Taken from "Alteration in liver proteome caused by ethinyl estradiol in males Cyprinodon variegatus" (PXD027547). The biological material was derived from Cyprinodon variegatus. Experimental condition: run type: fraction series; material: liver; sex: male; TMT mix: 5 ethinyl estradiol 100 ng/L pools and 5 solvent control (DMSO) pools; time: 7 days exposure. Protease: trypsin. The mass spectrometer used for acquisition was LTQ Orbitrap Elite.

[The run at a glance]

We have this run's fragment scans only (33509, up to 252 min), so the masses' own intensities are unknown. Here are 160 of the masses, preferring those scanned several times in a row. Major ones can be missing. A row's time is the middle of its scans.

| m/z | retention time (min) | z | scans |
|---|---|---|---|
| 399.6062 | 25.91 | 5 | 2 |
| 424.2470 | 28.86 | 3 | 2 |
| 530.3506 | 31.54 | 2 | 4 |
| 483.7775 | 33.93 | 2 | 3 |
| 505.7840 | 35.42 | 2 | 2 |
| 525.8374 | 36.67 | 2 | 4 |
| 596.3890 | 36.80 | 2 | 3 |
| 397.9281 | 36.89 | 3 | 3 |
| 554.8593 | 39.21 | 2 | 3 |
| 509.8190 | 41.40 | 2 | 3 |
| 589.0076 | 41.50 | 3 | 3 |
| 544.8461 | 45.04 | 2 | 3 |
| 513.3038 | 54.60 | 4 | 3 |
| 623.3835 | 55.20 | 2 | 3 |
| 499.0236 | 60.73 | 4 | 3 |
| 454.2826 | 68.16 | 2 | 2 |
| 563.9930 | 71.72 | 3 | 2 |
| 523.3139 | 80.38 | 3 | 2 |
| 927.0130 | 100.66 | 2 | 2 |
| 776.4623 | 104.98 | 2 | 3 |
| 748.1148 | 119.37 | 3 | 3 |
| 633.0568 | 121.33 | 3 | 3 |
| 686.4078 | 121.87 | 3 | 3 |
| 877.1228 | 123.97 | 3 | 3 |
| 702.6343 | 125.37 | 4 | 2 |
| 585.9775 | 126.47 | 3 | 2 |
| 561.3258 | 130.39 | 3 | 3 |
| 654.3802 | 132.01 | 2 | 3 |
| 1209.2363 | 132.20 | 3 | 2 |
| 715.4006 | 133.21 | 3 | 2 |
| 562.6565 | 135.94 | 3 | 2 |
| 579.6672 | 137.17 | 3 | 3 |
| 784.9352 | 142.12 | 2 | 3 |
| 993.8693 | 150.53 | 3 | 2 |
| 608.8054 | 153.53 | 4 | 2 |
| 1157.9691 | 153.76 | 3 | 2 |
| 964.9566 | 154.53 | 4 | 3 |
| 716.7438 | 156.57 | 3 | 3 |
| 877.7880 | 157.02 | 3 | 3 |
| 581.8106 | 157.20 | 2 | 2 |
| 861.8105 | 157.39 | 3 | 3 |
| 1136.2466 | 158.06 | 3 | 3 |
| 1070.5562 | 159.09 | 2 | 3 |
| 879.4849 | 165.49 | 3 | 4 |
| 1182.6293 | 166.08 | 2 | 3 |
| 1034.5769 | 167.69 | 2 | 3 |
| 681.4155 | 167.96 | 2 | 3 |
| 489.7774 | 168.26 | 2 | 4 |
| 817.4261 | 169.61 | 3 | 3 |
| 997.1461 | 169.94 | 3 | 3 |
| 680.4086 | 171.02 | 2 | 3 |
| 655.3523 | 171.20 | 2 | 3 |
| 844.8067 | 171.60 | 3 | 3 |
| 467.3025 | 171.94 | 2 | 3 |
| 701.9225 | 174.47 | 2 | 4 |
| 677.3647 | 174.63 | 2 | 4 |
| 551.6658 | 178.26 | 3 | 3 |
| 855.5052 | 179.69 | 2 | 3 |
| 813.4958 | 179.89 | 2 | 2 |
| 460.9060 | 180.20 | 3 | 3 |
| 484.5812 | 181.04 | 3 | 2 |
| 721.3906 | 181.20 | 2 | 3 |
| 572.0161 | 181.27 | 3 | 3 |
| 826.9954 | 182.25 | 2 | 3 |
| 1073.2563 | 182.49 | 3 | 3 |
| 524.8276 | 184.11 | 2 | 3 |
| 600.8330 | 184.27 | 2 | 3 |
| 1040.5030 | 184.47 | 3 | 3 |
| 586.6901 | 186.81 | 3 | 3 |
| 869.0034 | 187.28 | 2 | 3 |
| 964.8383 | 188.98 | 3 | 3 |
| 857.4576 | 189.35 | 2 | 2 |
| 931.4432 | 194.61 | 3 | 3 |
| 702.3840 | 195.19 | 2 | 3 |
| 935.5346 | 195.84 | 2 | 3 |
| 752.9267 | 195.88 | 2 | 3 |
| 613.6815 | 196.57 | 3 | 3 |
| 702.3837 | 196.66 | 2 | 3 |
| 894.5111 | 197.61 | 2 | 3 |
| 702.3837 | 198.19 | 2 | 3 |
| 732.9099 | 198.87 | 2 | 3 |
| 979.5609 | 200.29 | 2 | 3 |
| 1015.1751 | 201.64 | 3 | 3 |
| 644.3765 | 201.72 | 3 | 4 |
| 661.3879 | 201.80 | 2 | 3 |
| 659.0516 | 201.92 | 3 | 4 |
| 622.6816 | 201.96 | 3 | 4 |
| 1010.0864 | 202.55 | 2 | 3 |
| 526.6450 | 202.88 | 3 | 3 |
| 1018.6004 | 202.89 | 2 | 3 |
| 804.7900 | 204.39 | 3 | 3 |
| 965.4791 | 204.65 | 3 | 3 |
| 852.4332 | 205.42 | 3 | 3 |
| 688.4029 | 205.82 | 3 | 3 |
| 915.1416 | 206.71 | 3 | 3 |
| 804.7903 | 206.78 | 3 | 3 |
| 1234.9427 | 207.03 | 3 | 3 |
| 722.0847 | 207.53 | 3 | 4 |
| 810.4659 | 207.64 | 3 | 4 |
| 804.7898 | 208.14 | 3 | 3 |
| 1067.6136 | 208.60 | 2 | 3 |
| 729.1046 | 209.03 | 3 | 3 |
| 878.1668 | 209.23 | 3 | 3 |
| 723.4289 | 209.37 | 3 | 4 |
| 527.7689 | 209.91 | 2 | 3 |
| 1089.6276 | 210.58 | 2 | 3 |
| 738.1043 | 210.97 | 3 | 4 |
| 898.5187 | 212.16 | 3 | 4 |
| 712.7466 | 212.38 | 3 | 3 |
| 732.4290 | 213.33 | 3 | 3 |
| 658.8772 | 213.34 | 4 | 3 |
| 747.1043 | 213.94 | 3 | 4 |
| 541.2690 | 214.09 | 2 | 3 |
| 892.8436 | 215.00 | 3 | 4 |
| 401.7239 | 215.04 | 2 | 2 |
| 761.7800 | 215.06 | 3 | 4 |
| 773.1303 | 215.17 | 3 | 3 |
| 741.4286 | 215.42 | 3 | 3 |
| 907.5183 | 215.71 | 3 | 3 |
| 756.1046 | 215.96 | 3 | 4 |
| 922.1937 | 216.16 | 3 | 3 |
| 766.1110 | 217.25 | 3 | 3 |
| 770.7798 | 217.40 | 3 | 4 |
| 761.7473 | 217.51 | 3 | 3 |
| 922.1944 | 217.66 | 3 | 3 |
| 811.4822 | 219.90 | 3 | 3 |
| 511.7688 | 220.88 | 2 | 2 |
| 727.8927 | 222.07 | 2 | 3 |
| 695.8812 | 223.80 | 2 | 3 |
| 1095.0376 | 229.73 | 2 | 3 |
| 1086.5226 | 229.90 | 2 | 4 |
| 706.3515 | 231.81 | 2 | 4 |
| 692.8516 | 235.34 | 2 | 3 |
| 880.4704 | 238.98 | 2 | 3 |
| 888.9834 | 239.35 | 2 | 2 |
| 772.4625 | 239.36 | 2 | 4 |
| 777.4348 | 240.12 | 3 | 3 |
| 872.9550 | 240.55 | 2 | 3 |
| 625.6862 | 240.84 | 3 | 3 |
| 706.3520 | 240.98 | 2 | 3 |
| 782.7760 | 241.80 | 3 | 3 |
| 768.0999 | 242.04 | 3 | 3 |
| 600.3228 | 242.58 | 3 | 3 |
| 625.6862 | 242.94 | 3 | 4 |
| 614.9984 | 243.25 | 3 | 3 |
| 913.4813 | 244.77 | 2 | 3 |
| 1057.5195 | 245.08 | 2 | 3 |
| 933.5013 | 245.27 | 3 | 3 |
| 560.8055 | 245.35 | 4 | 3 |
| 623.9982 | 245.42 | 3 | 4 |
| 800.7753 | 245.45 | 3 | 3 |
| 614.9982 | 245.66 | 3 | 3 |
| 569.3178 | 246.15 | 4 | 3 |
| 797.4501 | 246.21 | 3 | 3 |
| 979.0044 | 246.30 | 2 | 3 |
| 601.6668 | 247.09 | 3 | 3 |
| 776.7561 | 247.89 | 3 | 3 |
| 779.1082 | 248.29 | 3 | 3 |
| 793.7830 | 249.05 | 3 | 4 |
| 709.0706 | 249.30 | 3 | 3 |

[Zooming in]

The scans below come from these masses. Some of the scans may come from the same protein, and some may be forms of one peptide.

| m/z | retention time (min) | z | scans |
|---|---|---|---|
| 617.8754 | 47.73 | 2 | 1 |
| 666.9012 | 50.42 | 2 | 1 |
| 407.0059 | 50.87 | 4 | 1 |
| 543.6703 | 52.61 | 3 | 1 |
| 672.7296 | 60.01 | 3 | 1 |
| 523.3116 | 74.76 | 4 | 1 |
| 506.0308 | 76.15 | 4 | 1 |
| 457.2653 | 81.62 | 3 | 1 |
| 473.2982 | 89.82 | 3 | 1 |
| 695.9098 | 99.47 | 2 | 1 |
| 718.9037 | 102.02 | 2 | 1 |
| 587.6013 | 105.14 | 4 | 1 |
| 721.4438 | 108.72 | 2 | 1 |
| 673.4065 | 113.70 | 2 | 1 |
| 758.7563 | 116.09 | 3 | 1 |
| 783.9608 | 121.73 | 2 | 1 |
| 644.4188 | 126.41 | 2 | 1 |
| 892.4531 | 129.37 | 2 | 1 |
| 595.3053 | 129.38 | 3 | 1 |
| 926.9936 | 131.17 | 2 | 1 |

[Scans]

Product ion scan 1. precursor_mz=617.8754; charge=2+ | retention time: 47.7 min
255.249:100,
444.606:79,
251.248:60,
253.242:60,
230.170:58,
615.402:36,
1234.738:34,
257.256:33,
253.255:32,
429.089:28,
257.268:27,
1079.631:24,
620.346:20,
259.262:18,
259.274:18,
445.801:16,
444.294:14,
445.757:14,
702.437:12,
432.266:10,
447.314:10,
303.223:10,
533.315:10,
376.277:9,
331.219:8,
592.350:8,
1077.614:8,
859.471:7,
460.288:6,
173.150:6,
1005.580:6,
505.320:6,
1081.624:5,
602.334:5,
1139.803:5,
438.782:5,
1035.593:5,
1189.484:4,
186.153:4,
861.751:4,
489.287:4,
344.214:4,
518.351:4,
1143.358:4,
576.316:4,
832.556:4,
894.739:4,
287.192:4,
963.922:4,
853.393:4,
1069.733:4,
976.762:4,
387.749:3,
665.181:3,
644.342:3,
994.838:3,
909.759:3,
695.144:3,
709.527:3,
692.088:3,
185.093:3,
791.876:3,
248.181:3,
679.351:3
What it could be:
1) [TMT6plex]-TTTSPAAK[TMT6plex]: 99%
From: Microtubule-associated protein (A0A3Q2FJ64)
Ions assigned: 230.170 intact tag | 303.223 a1 | 331.219 b1 | 376.277 y1 | 432.266 b2 | 447.314 y2 | 505.320 a3 | 518.351 y3 | 533.315 b3 | 592.350 a4 | 602.334 b4-18 | 615.402 y4 | 620.346 b4 | 702.437 y5 | 859.471 b7 | 1234.738 precursor

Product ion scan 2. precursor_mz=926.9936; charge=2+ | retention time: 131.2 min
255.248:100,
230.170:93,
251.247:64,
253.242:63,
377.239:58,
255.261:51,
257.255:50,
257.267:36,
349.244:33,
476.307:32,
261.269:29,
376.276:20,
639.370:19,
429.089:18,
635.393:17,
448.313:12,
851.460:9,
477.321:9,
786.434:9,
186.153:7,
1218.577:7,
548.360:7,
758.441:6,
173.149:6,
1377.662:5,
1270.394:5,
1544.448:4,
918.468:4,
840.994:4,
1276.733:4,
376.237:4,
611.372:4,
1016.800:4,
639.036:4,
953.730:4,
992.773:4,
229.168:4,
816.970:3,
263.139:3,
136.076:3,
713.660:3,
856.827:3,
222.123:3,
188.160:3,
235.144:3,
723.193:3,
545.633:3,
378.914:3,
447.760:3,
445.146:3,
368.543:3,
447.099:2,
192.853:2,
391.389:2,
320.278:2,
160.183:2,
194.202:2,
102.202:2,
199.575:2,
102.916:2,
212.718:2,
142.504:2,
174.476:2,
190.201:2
What it could be:
1) [TMT6plex]-FVYFTDTDSATK[TMT6plex]: 99%
From: RRM domain-containing protein (A0A3Q2DX40)
Ions assigned: 136.076 Y immonium | 230.170 intact tag | 349.244 a1 | 376.276 y1 | 377.239 b1 | 448.313 a2 | 476.307 b2 | 477.321 y2 | 548.360 y3 | 611.372 a3 | 635.393 y4 | 639.370 b3 | 758.441 a4 | 786.434 b4 | 851.460 y6 | 918.468 precursor-17^2 | 1218.577 b8 | 1377.662 y10

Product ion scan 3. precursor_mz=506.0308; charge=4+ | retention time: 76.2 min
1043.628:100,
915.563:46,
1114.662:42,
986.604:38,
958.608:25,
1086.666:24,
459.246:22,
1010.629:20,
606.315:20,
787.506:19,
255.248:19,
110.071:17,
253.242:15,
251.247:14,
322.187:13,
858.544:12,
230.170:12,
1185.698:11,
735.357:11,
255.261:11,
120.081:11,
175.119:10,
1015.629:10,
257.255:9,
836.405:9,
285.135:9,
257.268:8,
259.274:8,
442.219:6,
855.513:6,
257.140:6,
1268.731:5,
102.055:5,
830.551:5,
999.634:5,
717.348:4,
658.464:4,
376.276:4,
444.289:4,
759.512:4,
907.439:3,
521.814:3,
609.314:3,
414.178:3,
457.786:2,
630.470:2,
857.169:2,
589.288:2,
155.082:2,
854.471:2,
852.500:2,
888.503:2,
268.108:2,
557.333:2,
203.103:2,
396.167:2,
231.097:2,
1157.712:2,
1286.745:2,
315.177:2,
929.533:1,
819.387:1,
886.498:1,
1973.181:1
What it could be:
1) [TMT6plex]-K[TMT6plex]AEAGAGAATEFHFR: 99%
From: Ribosomal protein S10 (A0A3Q2FWB5)
Ions assigned: 102.055 E immonium | 110.071 H immonium | 120.081 F immonium | 175.119 y1 | 203.103 TE-28 internal | 230.170 intact tag | 231.097 TE internal | 257.140 FH-28 internal | 285.135 FH internal | 322.187 y2 | 396.167 EFH-18 internal | 414.178 EFH internal | 442.219 y3-17 | 459.246 y3 | 589.288 y4-17 | 606.315 y4 | 630.470 a2 | 658.464 b2 | 717.348 y5-18 | 735.357 y5 | 759.512 a3 | 787.506 b3 | 830.551 a4 | 836.405 y6 | 858.544 b4 | 907.439 y7 | 915.563 b5 | 958.608 a6 | 986.604 b6 | 1015.629 a7 | 1043.628 b7 | 1086.666 a8 | 1114.662 b8 | 1185.698 b9 | 1268.731 b10-18 | 1286.745 b10

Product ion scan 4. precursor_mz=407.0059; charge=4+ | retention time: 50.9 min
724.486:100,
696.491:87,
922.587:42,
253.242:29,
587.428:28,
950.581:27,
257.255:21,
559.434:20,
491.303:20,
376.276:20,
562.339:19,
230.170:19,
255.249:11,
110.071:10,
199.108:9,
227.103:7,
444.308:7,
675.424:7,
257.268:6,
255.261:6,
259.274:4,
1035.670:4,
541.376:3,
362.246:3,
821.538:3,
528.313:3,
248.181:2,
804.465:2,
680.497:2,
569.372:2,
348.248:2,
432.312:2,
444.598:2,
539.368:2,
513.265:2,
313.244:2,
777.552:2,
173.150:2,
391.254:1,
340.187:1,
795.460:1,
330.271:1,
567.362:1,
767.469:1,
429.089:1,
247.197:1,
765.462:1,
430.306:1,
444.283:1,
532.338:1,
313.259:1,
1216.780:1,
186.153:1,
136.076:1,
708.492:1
What it could be:
1) [TMT6plex]-K[TMT6plex]HPELADK[TMT6plex]: 99%
From: Ribosomal protein S10 (A0A3Q2FWB5)
Ions assigned: 110.071 H immonium | 199.108 PE-28 internal | 227.103 PE internal | 230.170 intact tag | 340.187 PEL internal | 376.276 y1 | 491.303 y2 | 532.338 b5^2 | 559.434 a1 | 562.339 y3 | 587.428 b1 | 675.424 y4 | 696.491 a2 | 724.486 b2 | 804.465 y5 | 821.538 b3 | 922.587 a4 | 950.581 b4

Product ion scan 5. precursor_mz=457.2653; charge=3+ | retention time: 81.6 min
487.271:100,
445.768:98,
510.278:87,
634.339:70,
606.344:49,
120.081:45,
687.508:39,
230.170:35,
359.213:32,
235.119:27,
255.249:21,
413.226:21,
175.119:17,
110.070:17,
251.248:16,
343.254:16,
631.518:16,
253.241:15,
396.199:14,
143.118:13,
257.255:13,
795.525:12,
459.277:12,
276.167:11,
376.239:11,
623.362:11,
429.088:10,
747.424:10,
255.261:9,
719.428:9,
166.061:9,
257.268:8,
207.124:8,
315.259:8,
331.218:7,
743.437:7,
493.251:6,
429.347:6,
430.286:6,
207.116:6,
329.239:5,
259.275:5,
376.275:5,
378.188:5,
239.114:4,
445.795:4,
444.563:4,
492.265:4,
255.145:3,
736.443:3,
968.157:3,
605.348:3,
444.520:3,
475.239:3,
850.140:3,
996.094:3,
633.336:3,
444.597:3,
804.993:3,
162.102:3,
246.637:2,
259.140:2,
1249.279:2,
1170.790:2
What it could be:
1) [TMT6plex]-EQFILPHTR: 99%
From: Peroxisomal sarcosine oxidase (A0A3Q2CPC8)
Ions assigned: 110.070 H immonium | 120.081 F immonium | 175.119 y1 | 207.116 y3^2 | 207.124 PH-28 internal | 230.170 intact tag | 235.119 PH internal | 239.114 HT internal | 246.637 y4-18^2 | 259.140 y2-17 | 276.167 y2 | 331.218 a1 | 359.213 b1 | 396.199 y3-17 | 413.226 y3 | 459.277 a2 | 487.271 b2 | 492.265 y4-18 | 493.251 y4-17 | 510.278 y4 | 605.348 y5-18 | 606.344 a3 | 623.362 y5 | 634.339 b3 | 719.428 a4 | 736.443 y6 | 747.424 b4

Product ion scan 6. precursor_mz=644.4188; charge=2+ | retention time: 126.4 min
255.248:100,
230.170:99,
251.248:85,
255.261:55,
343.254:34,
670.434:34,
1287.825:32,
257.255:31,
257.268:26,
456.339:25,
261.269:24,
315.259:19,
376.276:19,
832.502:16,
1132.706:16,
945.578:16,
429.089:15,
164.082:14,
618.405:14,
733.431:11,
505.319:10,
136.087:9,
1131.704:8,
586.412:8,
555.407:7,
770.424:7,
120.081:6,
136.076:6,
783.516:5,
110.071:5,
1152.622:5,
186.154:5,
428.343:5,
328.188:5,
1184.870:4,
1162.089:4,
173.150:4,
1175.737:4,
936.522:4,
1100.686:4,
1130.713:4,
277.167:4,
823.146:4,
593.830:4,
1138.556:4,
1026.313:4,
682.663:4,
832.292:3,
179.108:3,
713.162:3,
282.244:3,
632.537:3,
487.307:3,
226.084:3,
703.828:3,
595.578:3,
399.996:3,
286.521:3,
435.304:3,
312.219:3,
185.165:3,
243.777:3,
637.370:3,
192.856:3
What it could be:
1) [TMT6plex]-ILVDIEK[TMT6plex]: 98%
From: Alpha-1,4 glucan phosphorylase (A0A3Q2DNK6)
Ions assigned: 230.170 intact tag | 315.259 a1 | 328.188 LVD internal | 343.254 b1 | 376.276 y1 | 428.343 a2 | 456.339 b2 | 487.307 y2-18 | 505.319 y2 | 555.407 b3 | 618.405 y3 | 670.434 b4 | 733.431 y4 | 783.516 b5 | 832.502 y5 | 945.578 y6 | 1287.825 precursor

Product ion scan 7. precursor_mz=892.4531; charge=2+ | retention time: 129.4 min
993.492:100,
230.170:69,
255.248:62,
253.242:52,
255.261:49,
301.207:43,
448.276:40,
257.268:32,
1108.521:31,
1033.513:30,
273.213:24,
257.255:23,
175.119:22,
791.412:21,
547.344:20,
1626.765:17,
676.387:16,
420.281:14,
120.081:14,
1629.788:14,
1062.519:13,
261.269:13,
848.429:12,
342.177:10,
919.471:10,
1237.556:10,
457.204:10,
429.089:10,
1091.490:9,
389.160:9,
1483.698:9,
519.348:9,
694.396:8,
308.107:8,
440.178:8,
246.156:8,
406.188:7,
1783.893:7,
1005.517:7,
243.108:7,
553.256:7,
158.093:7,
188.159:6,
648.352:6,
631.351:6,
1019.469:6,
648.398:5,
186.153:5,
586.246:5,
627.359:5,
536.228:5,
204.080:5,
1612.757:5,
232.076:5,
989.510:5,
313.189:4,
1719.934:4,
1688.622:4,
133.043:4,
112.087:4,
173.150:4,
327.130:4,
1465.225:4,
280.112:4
What it could be:
1) [TMT6plex]-AFVEN[Deamidated]GANVVFC[Carbamidomethyl]AR: 99%
From: Hydroxysteroid (17-beta) dehydrogenase 14 (A0A3Q2D2X1)
Ions assigned: 112.087 R-17 immonium | 120.081 F immonium | 133.043 C(cam) immonium | 158.093 y1-17 | 175.119 y1 | 204.080 C[Carbamidomethyl]A-28 internal | 230.170 intact tag | 232.076 C[Carbamidomethyl]A internal | 243.108 GAN internal | 246.156 y2 | 273.213 a1 | 280.112 FC[Carbamidomethyl]-28 internal | 301.207 b1 | 308.107 FC[Carbamidomethyl] internal | 313.189 NVV internal | 342.177 GANV internal | 389.160 y3-17 | 406.188 y3 | 420.281 a2 | 448.276 b2 | 519.348 a3 | 536.228 y4-17 | 547.344 b3 | 553.256 y4 | 676.387 b4 | 791.412 b5 | 848.429 b6 | 919.471 b7 | 993.492 y9 | 1005.517 a8 | 1033.513 b8 | 1091.490 y10-17 | 1108.521 y10 | 1237.556 y11 | 1483.698 y13 | 1783.893 precursor

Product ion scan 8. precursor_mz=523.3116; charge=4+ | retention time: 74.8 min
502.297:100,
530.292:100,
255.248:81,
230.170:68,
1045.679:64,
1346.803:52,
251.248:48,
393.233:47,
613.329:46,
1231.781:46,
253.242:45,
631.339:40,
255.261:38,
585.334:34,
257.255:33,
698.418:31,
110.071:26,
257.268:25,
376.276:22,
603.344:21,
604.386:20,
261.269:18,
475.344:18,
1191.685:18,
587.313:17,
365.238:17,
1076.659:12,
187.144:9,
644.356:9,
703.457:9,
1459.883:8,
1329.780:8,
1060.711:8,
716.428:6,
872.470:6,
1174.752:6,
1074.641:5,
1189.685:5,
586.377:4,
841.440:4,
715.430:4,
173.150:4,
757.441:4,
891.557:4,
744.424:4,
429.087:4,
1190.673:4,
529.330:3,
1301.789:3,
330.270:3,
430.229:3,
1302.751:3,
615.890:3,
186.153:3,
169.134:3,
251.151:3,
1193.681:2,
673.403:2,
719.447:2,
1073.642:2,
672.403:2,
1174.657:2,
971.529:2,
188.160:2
What it could be:
1) [TMT6plex]-YHTIN[Deamidated]GNK[TMT6plex]VEVK[TMT6plex]: 95%
From: RRM domain-containing protein (A0A3Q2DX40)
Ions assigned: 110.071 H immonium | 230.170 intact tag | 365.238 a1 | 376.276 y1 | 393.233 b1 | 430.229 b5^2 | 475.344 y2 | 502.297 a2 | 529.330 GNK[TMT6plex] internal | 530.292 b2 | 586.377 y3-18 | 603.344 a3 | 604.386 y3 | 613.329 b3-18 | 631.339 b3 | 644.356 N[Deamidated]GNK[TMT6plex] internal | 703.457 y4 | 716.428 a4 | 744.424 b4 | 841.440 b5-18 | 1060.711 y5 | 1174.752 y6 | 1231.781 y7 | 1329.780 y8-17 | 1346.803 y8 | 1459.883 y9

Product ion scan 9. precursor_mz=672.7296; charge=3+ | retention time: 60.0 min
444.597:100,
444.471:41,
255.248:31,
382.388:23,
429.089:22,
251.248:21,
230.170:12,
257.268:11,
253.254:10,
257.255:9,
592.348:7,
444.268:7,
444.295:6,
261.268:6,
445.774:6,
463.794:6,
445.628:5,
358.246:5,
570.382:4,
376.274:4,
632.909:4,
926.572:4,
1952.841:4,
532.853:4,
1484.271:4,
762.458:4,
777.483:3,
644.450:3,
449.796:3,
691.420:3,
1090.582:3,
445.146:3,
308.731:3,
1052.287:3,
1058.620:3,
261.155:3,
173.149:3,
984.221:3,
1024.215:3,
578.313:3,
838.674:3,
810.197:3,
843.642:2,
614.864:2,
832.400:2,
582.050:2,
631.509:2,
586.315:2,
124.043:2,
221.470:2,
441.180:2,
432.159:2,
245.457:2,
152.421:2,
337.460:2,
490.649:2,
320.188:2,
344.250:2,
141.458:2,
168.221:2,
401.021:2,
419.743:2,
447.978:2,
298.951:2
What it could be:
1) [TMT6plex]-GK[TMT6plex]APNPGSSAVSEK[TMT6plex]: 90%
From: VPS35 endosomal protein-sorting factor-like (A0A3Q2DPB1)
Ions assigned: 230.170 intact tag | 358.246 b3^2 | 376.274 y1 | 463.794 b5^2 | 592.348 y3 | 644.450 b2 | 691.420 y4 | 762.458 y5 | 926.572 b5 | 1090.582 y9

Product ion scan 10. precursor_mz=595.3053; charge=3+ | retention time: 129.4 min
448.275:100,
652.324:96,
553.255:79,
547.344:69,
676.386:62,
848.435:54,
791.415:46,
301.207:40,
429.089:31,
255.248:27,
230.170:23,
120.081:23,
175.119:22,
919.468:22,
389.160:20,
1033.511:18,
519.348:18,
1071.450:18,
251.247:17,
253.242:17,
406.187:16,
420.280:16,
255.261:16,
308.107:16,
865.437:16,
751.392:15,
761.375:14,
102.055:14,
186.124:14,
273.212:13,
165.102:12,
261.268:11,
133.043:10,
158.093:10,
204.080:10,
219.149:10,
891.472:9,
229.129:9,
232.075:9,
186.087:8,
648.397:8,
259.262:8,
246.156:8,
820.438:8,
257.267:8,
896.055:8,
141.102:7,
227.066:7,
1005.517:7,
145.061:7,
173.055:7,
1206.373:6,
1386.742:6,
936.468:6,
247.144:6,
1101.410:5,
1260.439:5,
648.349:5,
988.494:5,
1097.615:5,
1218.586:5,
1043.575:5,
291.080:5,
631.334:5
Same neutral mass as scan 7, at another charge and at about the same time. The peaks in common include scan 7's b5, b6, b7, b8, y1, y2, y3 and y4.
What it could be:
1) [TMT6plex]-AFVEN[Deamidated]GANVVFC[Carbamidomethyl]AR: 99%
From: Hydroxysteroid (17-beta) dehydrogenase 14 (A0A3Q2D2X1)
Ions assigned: 102.055 E immonium | 120.081 F immonium | 133.043 C(cam) immonium | 145.061 N[Deamidated]G-28 internal | 158.093 y1-17 | 173.055 N[Deamidated]G internal | 175.119 y1 | 186.087 AN internal | 204.080 C[Carbamidomethyl]A-28 internal | 219.149 FV-28 internal | 229.129 y2-17 | 230.170 intact tag | 232.075 C[Carbamidomethyl]A internal | 246.156 y2 | 247.144 FV internal | 273.212 a1 | 301.207 b1 | 308.107 FC[Carbamidomethyl] internal | 389.160 y3-17 | 406.187 y3 | 420.280 a2 | 448.275 b2 | 519.348 a3 | 547.344 b3 | 553.255 y4 | 652.324 y5 | 676.386 b4 | 751.392 y6 | 791.415 b5 | 820.438 a6 | 848.435 b6 | 865.437 y7 | 891.472 a7 | 919.468 b7 | 936.468 y8 | 1005.517 a8 | 1033.511 b8

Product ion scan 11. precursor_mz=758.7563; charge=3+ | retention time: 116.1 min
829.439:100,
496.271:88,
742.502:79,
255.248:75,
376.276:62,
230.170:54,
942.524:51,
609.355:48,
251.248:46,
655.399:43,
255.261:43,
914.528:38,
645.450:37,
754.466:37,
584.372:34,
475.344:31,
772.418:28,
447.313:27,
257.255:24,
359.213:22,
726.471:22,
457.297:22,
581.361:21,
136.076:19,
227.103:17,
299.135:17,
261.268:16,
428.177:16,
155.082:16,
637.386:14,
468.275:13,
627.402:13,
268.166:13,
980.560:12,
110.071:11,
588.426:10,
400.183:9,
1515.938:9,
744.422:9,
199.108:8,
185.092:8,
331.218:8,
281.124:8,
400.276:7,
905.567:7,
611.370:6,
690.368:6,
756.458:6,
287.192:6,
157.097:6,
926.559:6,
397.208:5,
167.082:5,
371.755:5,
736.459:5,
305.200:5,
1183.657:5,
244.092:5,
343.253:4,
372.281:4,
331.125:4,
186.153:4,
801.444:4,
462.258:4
What it could be:
1) [TMT6plex]-EHIYGLPSNEYPGLVK[TMT6plex]: 99%
From: Peroxisomal sarcosine oxidase (A0A3Q2CPC8)
Ions assigned: 110.071 H immonium | 136.076 Y immonium | 155.082 PG internal | 157.097 PS-28 internal | 167.082 PS-18 internal | 185.092 PS internal | 230.170 intact tag | 244.092 NE internal | 268.166 GLP internal | 281.124 PSN-18 internal | 299.135 PSN internal | 331.125 SNE internal | 331.218 a1 | 359.213 b1 | 371.755 y5^2 | 376.276 y1 | 428.177 PSNE internal | 468.275 a2 | 475.344 y2 | 496.271 b2 | 581.361 a3 | 588.426 y3 | 609.355 b3 | 645.450 y4 | 742.502 y5 | 744.422 a4 | 772.418 b4 | 801.444 a5 | 829.439 b5 | 905.567 y6 | 914.528 a6 | 942.524 b6
Further peaks fit a co-eluting peptide: [TMT6plex]-GLGPTVPELGAEGLTAHAK[TMT6plex]/3 at m/z 759.44, with 400.276 b2 | 447.313 y2 | 457.297 b3 | 584.372 y3 | 655.399 b5 | 754.466 b6 | 756.458 y5 | 926.559 y7 | 980.560 b8 | 1183.657 y10

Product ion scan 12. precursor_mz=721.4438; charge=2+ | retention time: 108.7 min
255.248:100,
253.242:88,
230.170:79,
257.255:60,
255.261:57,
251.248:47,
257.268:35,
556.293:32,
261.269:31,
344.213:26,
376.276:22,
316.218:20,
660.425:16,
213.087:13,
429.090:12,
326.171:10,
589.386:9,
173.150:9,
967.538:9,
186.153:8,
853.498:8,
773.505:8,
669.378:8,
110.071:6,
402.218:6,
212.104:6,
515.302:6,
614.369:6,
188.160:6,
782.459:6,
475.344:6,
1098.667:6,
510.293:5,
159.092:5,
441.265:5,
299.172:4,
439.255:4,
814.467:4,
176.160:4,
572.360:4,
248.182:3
What it could be:
1) [TMT6plex]-NPDILANVK[TMT6plex]: 99%
From: RRM domain-containing protein (A0A3Q2DX40)
Ions assigned: 230.170 intact tag | 299.172 LAN internal | 316.218 a1 | 326.171 PDI internal | 344.213 b1 | 376.276 y1 | 439.255 PDIL internal | 441.265 b2 | 475.344 y2 | 510.293 PDILA internal | 556.293 b3 | 572.360 y3-17 | 589.386 y3 | 660.425 y4 | 669.378 b4 | 773.505 y5 | 782.459 b5 | 853.498 b6 | 967.538 b7 | 1098.667 y8

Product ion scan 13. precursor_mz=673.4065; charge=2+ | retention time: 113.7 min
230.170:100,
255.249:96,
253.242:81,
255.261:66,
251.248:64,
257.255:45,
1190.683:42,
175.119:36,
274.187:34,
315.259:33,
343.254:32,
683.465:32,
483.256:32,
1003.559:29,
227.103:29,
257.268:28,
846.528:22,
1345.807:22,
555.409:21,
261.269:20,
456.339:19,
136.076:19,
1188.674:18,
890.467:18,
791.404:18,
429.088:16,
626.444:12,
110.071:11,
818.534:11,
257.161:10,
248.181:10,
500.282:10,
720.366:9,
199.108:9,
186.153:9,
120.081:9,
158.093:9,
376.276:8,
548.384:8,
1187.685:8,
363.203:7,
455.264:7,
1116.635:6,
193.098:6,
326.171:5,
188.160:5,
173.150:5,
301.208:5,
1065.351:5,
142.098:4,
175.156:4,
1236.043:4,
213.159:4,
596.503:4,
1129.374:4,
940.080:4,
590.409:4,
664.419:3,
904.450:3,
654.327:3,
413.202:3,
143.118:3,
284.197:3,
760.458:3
What it could be:
1) [TMT6plex]-IIVAGYPEVR: 99%
From: trans-L-3-hydroxyproline dehydratase (A0A3Q2DJ35)
Ions assigned: 136.076 Y immonium | 158.093 y1-17 | 175.119 y1 | 230.170 intact tag | 257.161 y2-17 | 274.187 y2 | 284.197 IVA internal | 315.259 a1 | 326.171 PEV internal | 343.254 b1 | 456.339 b2 | 483.256 y4-17 | 500.282 y4 | 555.409 b3 | 626.444 b4 | 683.465 b5 | 720.366 y6 | 791.404 y7 | 818.534 a6 | 846.528 b6 | 890.467 y8 | 1003.559 y9 | 1345.807 precursor

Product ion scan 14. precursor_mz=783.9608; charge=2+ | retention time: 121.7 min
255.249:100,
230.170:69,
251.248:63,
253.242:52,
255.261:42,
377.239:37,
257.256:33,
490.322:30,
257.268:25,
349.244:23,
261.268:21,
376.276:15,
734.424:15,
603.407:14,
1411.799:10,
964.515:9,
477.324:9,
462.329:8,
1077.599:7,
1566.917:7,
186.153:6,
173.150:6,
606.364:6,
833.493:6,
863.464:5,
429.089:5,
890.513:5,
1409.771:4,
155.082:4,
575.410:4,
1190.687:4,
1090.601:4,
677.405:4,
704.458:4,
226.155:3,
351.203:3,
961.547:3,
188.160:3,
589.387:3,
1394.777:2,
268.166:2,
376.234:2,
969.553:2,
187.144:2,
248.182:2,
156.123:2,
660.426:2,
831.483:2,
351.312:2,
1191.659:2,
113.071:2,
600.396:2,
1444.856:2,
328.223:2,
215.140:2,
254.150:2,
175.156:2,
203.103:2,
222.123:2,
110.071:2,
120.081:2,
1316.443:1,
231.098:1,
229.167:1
What it could be:
1) [TMT6plex]-FLLTEGAETK[TMT6plex]: 99%
From: Peroxisomal sarcosine oxidase (A0A3Q2CPC8)
Ions assigned: 120.081 F immonium | 230.170 intact tag | 328.223 LLT internal | 349.244 a1 | 376.276 y1 | 377.239 b1 | 462.329 a2 | 477.324 y2 | 490.322 b2 | 575.410 a3 | 603.407 b3 | 606.364 y3 | 677.405 y4 | 704.458 b4 | 734.424 y5 | 833.493 b5 | 863.464 y6 | 890.513 b6 | 961.547 b7 | 964.515 y7 | 1077.599 y8 | 1090.601 b8 | 1190.687 y9 | 1191.659 b9 | 1566.917 precursor

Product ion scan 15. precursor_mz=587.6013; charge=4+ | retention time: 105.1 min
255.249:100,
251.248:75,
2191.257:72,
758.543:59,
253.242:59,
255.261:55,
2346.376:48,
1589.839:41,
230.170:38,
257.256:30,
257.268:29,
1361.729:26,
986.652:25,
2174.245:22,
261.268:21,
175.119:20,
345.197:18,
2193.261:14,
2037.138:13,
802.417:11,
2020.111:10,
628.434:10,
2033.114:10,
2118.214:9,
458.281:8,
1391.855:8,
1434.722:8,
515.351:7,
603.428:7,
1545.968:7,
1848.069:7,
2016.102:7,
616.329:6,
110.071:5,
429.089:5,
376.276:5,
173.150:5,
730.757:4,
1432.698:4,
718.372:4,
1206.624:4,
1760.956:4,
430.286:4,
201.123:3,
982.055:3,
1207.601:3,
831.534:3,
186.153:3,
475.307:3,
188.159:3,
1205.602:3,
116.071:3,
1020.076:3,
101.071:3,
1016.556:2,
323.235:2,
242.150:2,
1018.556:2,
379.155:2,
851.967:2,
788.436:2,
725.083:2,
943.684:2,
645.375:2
What it could be:
1) [TMT6plex]-DLQTDK[TMT6plex]SDIDILK[TMT6plex]R: 99%
From: Peroxisomal sarcosine oxidase (A0A3Q2CPC8)
Ions assigned: 101.071 Q immonium | 175.119 y1 | 230.170 intact tag | 323.235 y3^2 | 345.197 b1 | 430.286 a2 | 458.281 b2 | 515.351 y2-17 | 628.434 y3-17 | 758.543 y4 | 802.417 b5 | 851.967 b11^2 | 986.652 y6 | 1361.729 b8 | 1545.968 y9 | 1589.839 b10

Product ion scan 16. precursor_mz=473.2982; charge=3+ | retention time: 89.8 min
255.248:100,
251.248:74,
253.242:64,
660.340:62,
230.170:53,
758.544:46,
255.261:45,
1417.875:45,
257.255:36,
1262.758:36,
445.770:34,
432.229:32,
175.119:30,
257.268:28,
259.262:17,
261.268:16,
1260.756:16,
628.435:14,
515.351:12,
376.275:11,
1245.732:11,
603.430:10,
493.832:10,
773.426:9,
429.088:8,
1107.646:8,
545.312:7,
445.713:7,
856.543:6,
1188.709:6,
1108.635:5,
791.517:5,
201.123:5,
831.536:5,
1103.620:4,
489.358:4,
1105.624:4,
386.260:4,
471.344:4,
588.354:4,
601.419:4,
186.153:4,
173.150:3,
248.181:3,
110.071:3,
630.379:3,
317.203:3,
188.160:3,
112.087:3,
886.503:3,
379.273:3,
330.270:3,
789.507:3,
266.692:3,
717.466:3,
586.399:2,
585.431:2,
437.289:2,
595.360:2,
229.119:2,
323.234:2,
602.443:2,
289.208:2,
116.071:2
Relative to scan 15, this peptide measures about 929.50 Da lighter. Shared peaks include scan 15's y1, y3^2 and y4. Shifted by that mass: scan 15's b8 to 432.229 (b2 here), b10 to 660.340 (b4 here).
What it could be:
1) [TMT6plex]-SDIDILK[TMT6plex]R: 99%
From: Peroxisomal sarcosine oxidase (A0A3Q2CPC8)
Ions assigned: 112.087 R-17 immonium | 175.119 y1 | 230.170 intact tag | 266.692 y2^2 | 289.208 a1 | 317.203 b1 | 323.234 y3^2 | 432.229 b2 | 437.289 y5^2 | 493.832 y6^2 | 515.351 y2-17 | 545.312 b3 | 628.435 y3-17 | 660.340 b4 | 758.544 y4 | 773.426 b5 | 856.543 y5-17 | 886.503 b6 | 1417.875 precursor

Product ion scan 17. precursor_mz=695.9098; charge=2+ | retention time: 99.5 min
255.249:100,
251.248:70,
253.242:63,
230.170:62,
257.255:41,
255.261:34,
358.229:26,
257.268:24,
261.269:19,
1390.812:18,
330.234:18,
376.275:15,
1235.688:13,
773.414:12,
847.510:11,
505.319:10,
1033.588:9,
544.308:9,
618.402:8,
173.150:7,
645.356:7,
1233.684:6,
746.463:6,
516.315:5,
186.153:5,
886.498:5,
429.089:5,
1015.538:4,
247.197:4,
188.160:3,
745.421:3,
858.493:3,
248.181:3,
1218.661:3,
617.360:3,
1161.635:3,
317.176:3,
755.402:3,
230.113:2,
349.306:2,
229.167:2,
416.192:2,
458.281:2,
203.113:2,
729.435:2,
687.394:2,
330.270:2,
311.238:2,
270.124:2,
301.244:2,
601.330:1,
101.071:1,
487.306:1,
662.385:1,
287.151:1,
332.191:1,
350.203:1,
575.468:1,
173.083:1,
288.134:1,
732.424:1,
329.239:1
What it could be:
1) [TMT6plex]-QWTQLEK[TMT6plex]: 99%
From: Peroxisomal sarcosine oxidase (A0A3Q2CPC8)
Ions assigned: 101.071 Q immonium | 230.170 intact tag | 330.234 a1 | 358.229 b1 | 376.275 y1 | 416.192 WTQ internal | 487.306 y2-18 | 505.319 y2 | 516.315 a2 | 544.308 b2 | 617.360 a3 | 618.402 y3 | 645.356 b3 | 687.394 precursor-17^2 | 729.435 y4-17 | 745.421 a4 | 746.463 y4 | 755.402 b4-18 | 773.414 b4 | 847.510 y5 | 886.498 b5 | 1015.538 b6 | 1033.588 y6 | 1390.812 precursor

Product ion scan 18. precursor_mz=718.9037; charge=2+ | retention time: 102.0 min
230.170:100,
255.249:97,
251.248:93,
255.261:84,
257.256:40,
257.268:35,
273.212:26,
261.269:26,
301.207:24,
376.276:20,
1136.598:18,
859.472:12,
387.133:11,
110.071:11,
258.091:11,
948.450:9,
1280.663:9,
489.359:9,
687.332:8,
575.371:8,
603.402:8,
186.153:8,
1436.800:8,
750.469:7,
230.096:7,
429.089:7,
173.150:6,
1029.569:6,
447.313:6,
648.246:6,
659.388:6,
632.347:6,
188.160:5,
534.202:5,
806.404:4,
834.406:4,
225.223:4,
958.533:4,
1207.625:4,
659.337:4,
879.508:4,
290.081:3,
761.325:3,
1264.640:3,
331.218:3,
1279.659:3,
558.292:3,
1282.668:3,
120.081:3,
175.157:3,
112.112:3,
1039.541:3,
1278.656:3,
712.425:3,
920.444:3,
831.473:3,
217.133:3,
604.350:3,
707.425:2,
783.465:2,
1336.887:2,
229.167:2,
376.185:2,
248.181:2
What it could be:
1) [TMT6plex]-APC[Carbamidomethyl]EFNLK[TMT6plex]: 99%
From: Alpha-1,4 glucan phosphorylase (A0A3Q2DNK6)
Ions assigned: 120.081 F immonium | 230.170 intact tag | 273.212 a1 | 301.207 b1 | 376.276 y1 | 489.359 y2 | 558.292 b3 | 603.402 y3 | 659.337 a4 | 687.332 b4 | 750.469 y4 | 806.404 a5 | 834.406 b5 | 879.508 y5 | 920.444 a6 | 948.450 b6 | 1039.541 y6 | 1136.598 y7 | 1436.800 precursor

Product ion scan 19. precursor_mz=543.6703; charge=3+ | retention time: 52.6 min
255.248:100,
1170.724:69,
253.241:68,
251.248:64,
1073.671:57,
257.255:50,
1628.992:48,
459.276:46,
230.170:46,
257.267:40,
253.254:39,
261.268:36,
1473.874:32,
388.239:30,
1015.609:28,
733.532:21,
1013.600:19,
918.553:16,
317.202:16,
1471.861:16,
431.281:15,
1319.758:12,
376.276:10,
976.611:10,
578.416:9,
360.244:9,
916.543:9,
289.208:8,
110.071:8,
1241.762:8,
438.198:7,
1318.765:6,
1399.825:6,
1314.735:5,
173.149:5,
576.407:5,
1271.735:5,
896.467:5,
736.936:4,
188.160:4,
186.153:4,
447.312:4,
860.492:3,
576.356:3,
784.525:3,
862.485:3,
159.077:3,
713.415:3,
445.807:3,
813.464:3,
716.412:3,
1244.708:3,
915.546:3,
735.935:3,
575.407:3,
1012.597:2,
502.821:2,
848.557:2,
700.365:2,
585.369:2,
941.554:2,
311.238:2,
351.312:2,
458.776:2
What it could be:
1) [TMT6plex]-SAAPPGADK[TMT6plex]K[TMT6plex]: 99%
From: Ribosomal protein S10 (A0A3Q2FWB5)
Ions assigned: 230.170 intact tag | 289.208 a1 | 317.202 b1 | 360.244 a2 | 376.276 y1 | 388.239 b2 | 431.281 a3 | 438.198 PPGAD internal | 459.276 b3 | 733.532 y2 | 848.557 y3 | 896.467 b8 | 976.611 y5 | 1073.671 y6 | 1170.724 y7 | 1241.762 y8 | 1628.992 precursor

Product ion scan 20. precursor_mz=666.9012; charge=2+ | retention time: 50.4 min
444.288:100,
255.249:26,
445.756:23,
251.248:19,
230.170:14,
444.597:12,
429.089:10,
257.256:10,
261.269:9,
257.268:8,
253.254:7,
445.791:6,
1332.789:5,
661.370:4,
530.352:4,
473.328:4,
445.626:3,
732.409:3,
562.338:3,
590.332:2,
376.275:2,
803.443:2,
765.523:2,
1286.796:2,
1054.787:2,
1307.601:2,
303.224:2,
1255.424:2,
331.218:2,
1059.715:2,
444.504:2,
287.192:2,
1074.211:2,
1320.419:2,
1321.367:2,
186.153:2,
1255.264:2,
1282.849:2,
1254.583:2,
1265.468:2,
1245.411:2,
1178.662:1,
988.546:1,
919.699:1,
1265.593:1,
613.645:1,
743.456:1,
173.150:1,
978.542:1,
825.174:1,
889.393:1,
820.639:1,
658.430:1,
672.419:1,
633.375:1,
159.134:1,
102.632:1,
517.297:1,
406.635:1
What it could be:
1) [TMT6plex]-TASTAAAGPK[TMT6plex]: 90%
From: Microtubule-associated protein (A0A3Q2FJ64)
Ions assigned: 230.170 intact tag | 303.224 a1 | 331.218 b1 | 376.275 y1 | 473.328 y2 | 530.352 y3 | 562.338 a4 | 590.332 b4 | 633.375 a5 | 661.370 b5 | 672.419 y5 | 732.409 b6 | 743.456 y6 | 803.443 b7 | 1332.789 precursor

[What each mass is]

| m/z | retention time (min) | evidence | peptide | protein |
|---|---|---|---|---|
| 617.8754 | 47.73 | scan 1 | [TMT6plex]-TTTSPAAK[TMT6plex] | Microtubule-associated protein (A0A3Q2FJ64) |
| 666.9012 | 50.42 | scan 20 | [TMT6plex]-TASTAAAGPK[TMT6plex] | Microtubule-associated protein (A0A3Q2FJ64) |
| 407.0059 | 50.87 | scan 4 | [TMT6plex]-K[TMT6plex]HPELADK[TMT6plex] | Ribosomal protein S10 (A0A3Q2FWB5) |
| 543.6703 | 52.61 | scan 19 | [TMT6plex]-SAAPPGADK[TMT6plex]K[TMT6plex] | Ribosomal protein S10 (A0A3Q2FWB5) |
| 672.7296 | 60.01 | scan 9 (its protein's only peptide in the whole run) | [TMT6plex]-GK[TMT6plex]APNPGSSAVSEK[TMT6plex] | VPS35 endosomal protein-sorting factor-like (A0A3Q2DPB1) (rests on one peptide) |
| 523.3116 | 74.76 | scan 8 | [TMT6plex]-YHTIN[Deamidated]GNK[TMT6plex]VEVK[TMT6plex] | RRM domain-containing protein (A0A3Q2DX40) |
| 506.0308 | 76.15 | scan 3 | [TMT6plex]-K[TMT6plex]AEAGAGAATEFHFR | Ribosomal protein S10 (A0A3Q2FWB5) |
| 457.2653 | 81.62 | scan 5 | [TMT6plex]-EQFILPHTR | Peroxisomal sarcosine oxidase (A0A3Q2CPC8) |
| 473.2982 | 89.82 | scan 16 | [TMT6plex]-SDIDILK[TMT6plex]R | Peroxisomal sarcosine oxidase (A0A3Q2CPC8) |
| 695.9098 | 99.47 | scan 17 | [TMT6plex]-QWTQLEK[TMT6plex] | Peroxisomal sarcosine oxidase (A0A3Q2CPC8) |
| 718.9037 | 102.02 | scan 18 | [TMT6plex]-APC[Carbamidomethyl]EFNLK[TMT6plex] | Alpha-1,4 glucan phosphorylase (A0A3Q2DNK6) |
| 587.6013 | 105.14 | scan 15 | [TMT6plex]-DLQTDK[TMT6plex]SDIDILK[TMT6plex]R | Peroxisomal sarcosine oxidase (A0A3Q2CPC8) |
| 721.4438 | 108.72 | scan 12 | [TMT6plex]-NPDILANVK[TMT6plex] | RRM domain-containing protein (A0A3Q2DX40) |
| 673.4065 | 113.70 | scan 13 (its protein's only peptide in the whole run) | [TMT6plex]-IIVAGYPEVR | trans-L-3-hydroxyproline dehydratase (A0A3Q2DJ35) (rests on one peptide) |
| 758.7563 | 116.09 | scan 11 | [TMT6plex]-EHIYGLPSNEYPGLVK[TMT6plex] | Peroxisomal sarcosine oxidase (A0A3Q2CPC8) |
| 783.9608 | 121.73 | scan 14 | [TMT6plex]-FLLTEGAETK[TMT6plex] | Peroxisomal sarcosine oxidase (A0A3Q2CPC8) |
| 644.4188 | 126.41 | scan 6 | [TMT6plex]-ILVDIEK[TMT6plex] | Alpha-1,4 glucan phosphorylase (A0A3Q2DNK6) |
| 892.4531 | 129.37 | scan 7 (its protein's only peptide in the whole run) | [TMT6plex]-AFVEN[Deamidated]GANVVFC[Carbamidomethyl]AR | Hydroxysteroid (17-beta) dehydrogenase 14 (A0A3Q2D2X1) (rests on one peptide) |
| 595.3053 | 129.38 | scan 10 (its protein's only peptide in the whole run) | [TMT6plex]-AFVEN[Deamidated]GANVVFC[Carbamidomethyl]AR | Hydroxysteroid (17-beta) dehydrogenase 14 (A0A3Q2D2X1) (rests on one peptide) |
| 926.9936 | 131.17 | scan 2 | [TMT6plex]-FVYFTDTDSATK[TMT6plex] | RRM domain-containing protein (A0A3Q2DX40) |

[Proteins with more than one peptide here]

- Scans 1 and 20: 2 peptides of Microtubule-associated protein (A0A3Q2FJ64). These scans cover residues 1153-1162 and 1235-1242 of its 1545 residues.
- Scans 2, 8 and 12: 3 peptides of RRM domain-containing protein (A0A3Q2DX40). These scans cover residues 89-97, 142-153 and 159-170 of its 232 residues.
- Scans 3, 4 and 19: 3 peptides of Ribosomal protein S10 (A0A3Q2FWB5). These scans cover residues 31-38 and 131-154 of its 166 residues.
- Scans 5, 11, 14, 15, 16 and 17: 6 peptides of Peroxisomal sarcosine oxidase (A0A3Q2CPC8). These scans cover residues 36-44, 73-79, 245-270 and 285-298 of its 388 residues.
- Scans 6 and 18: 2 peptides of Alpha-1,4 glucan phosphorylase (A0A3Q2DNK6). These scans cover residues 249-256 and 353-359 of its 801 residues.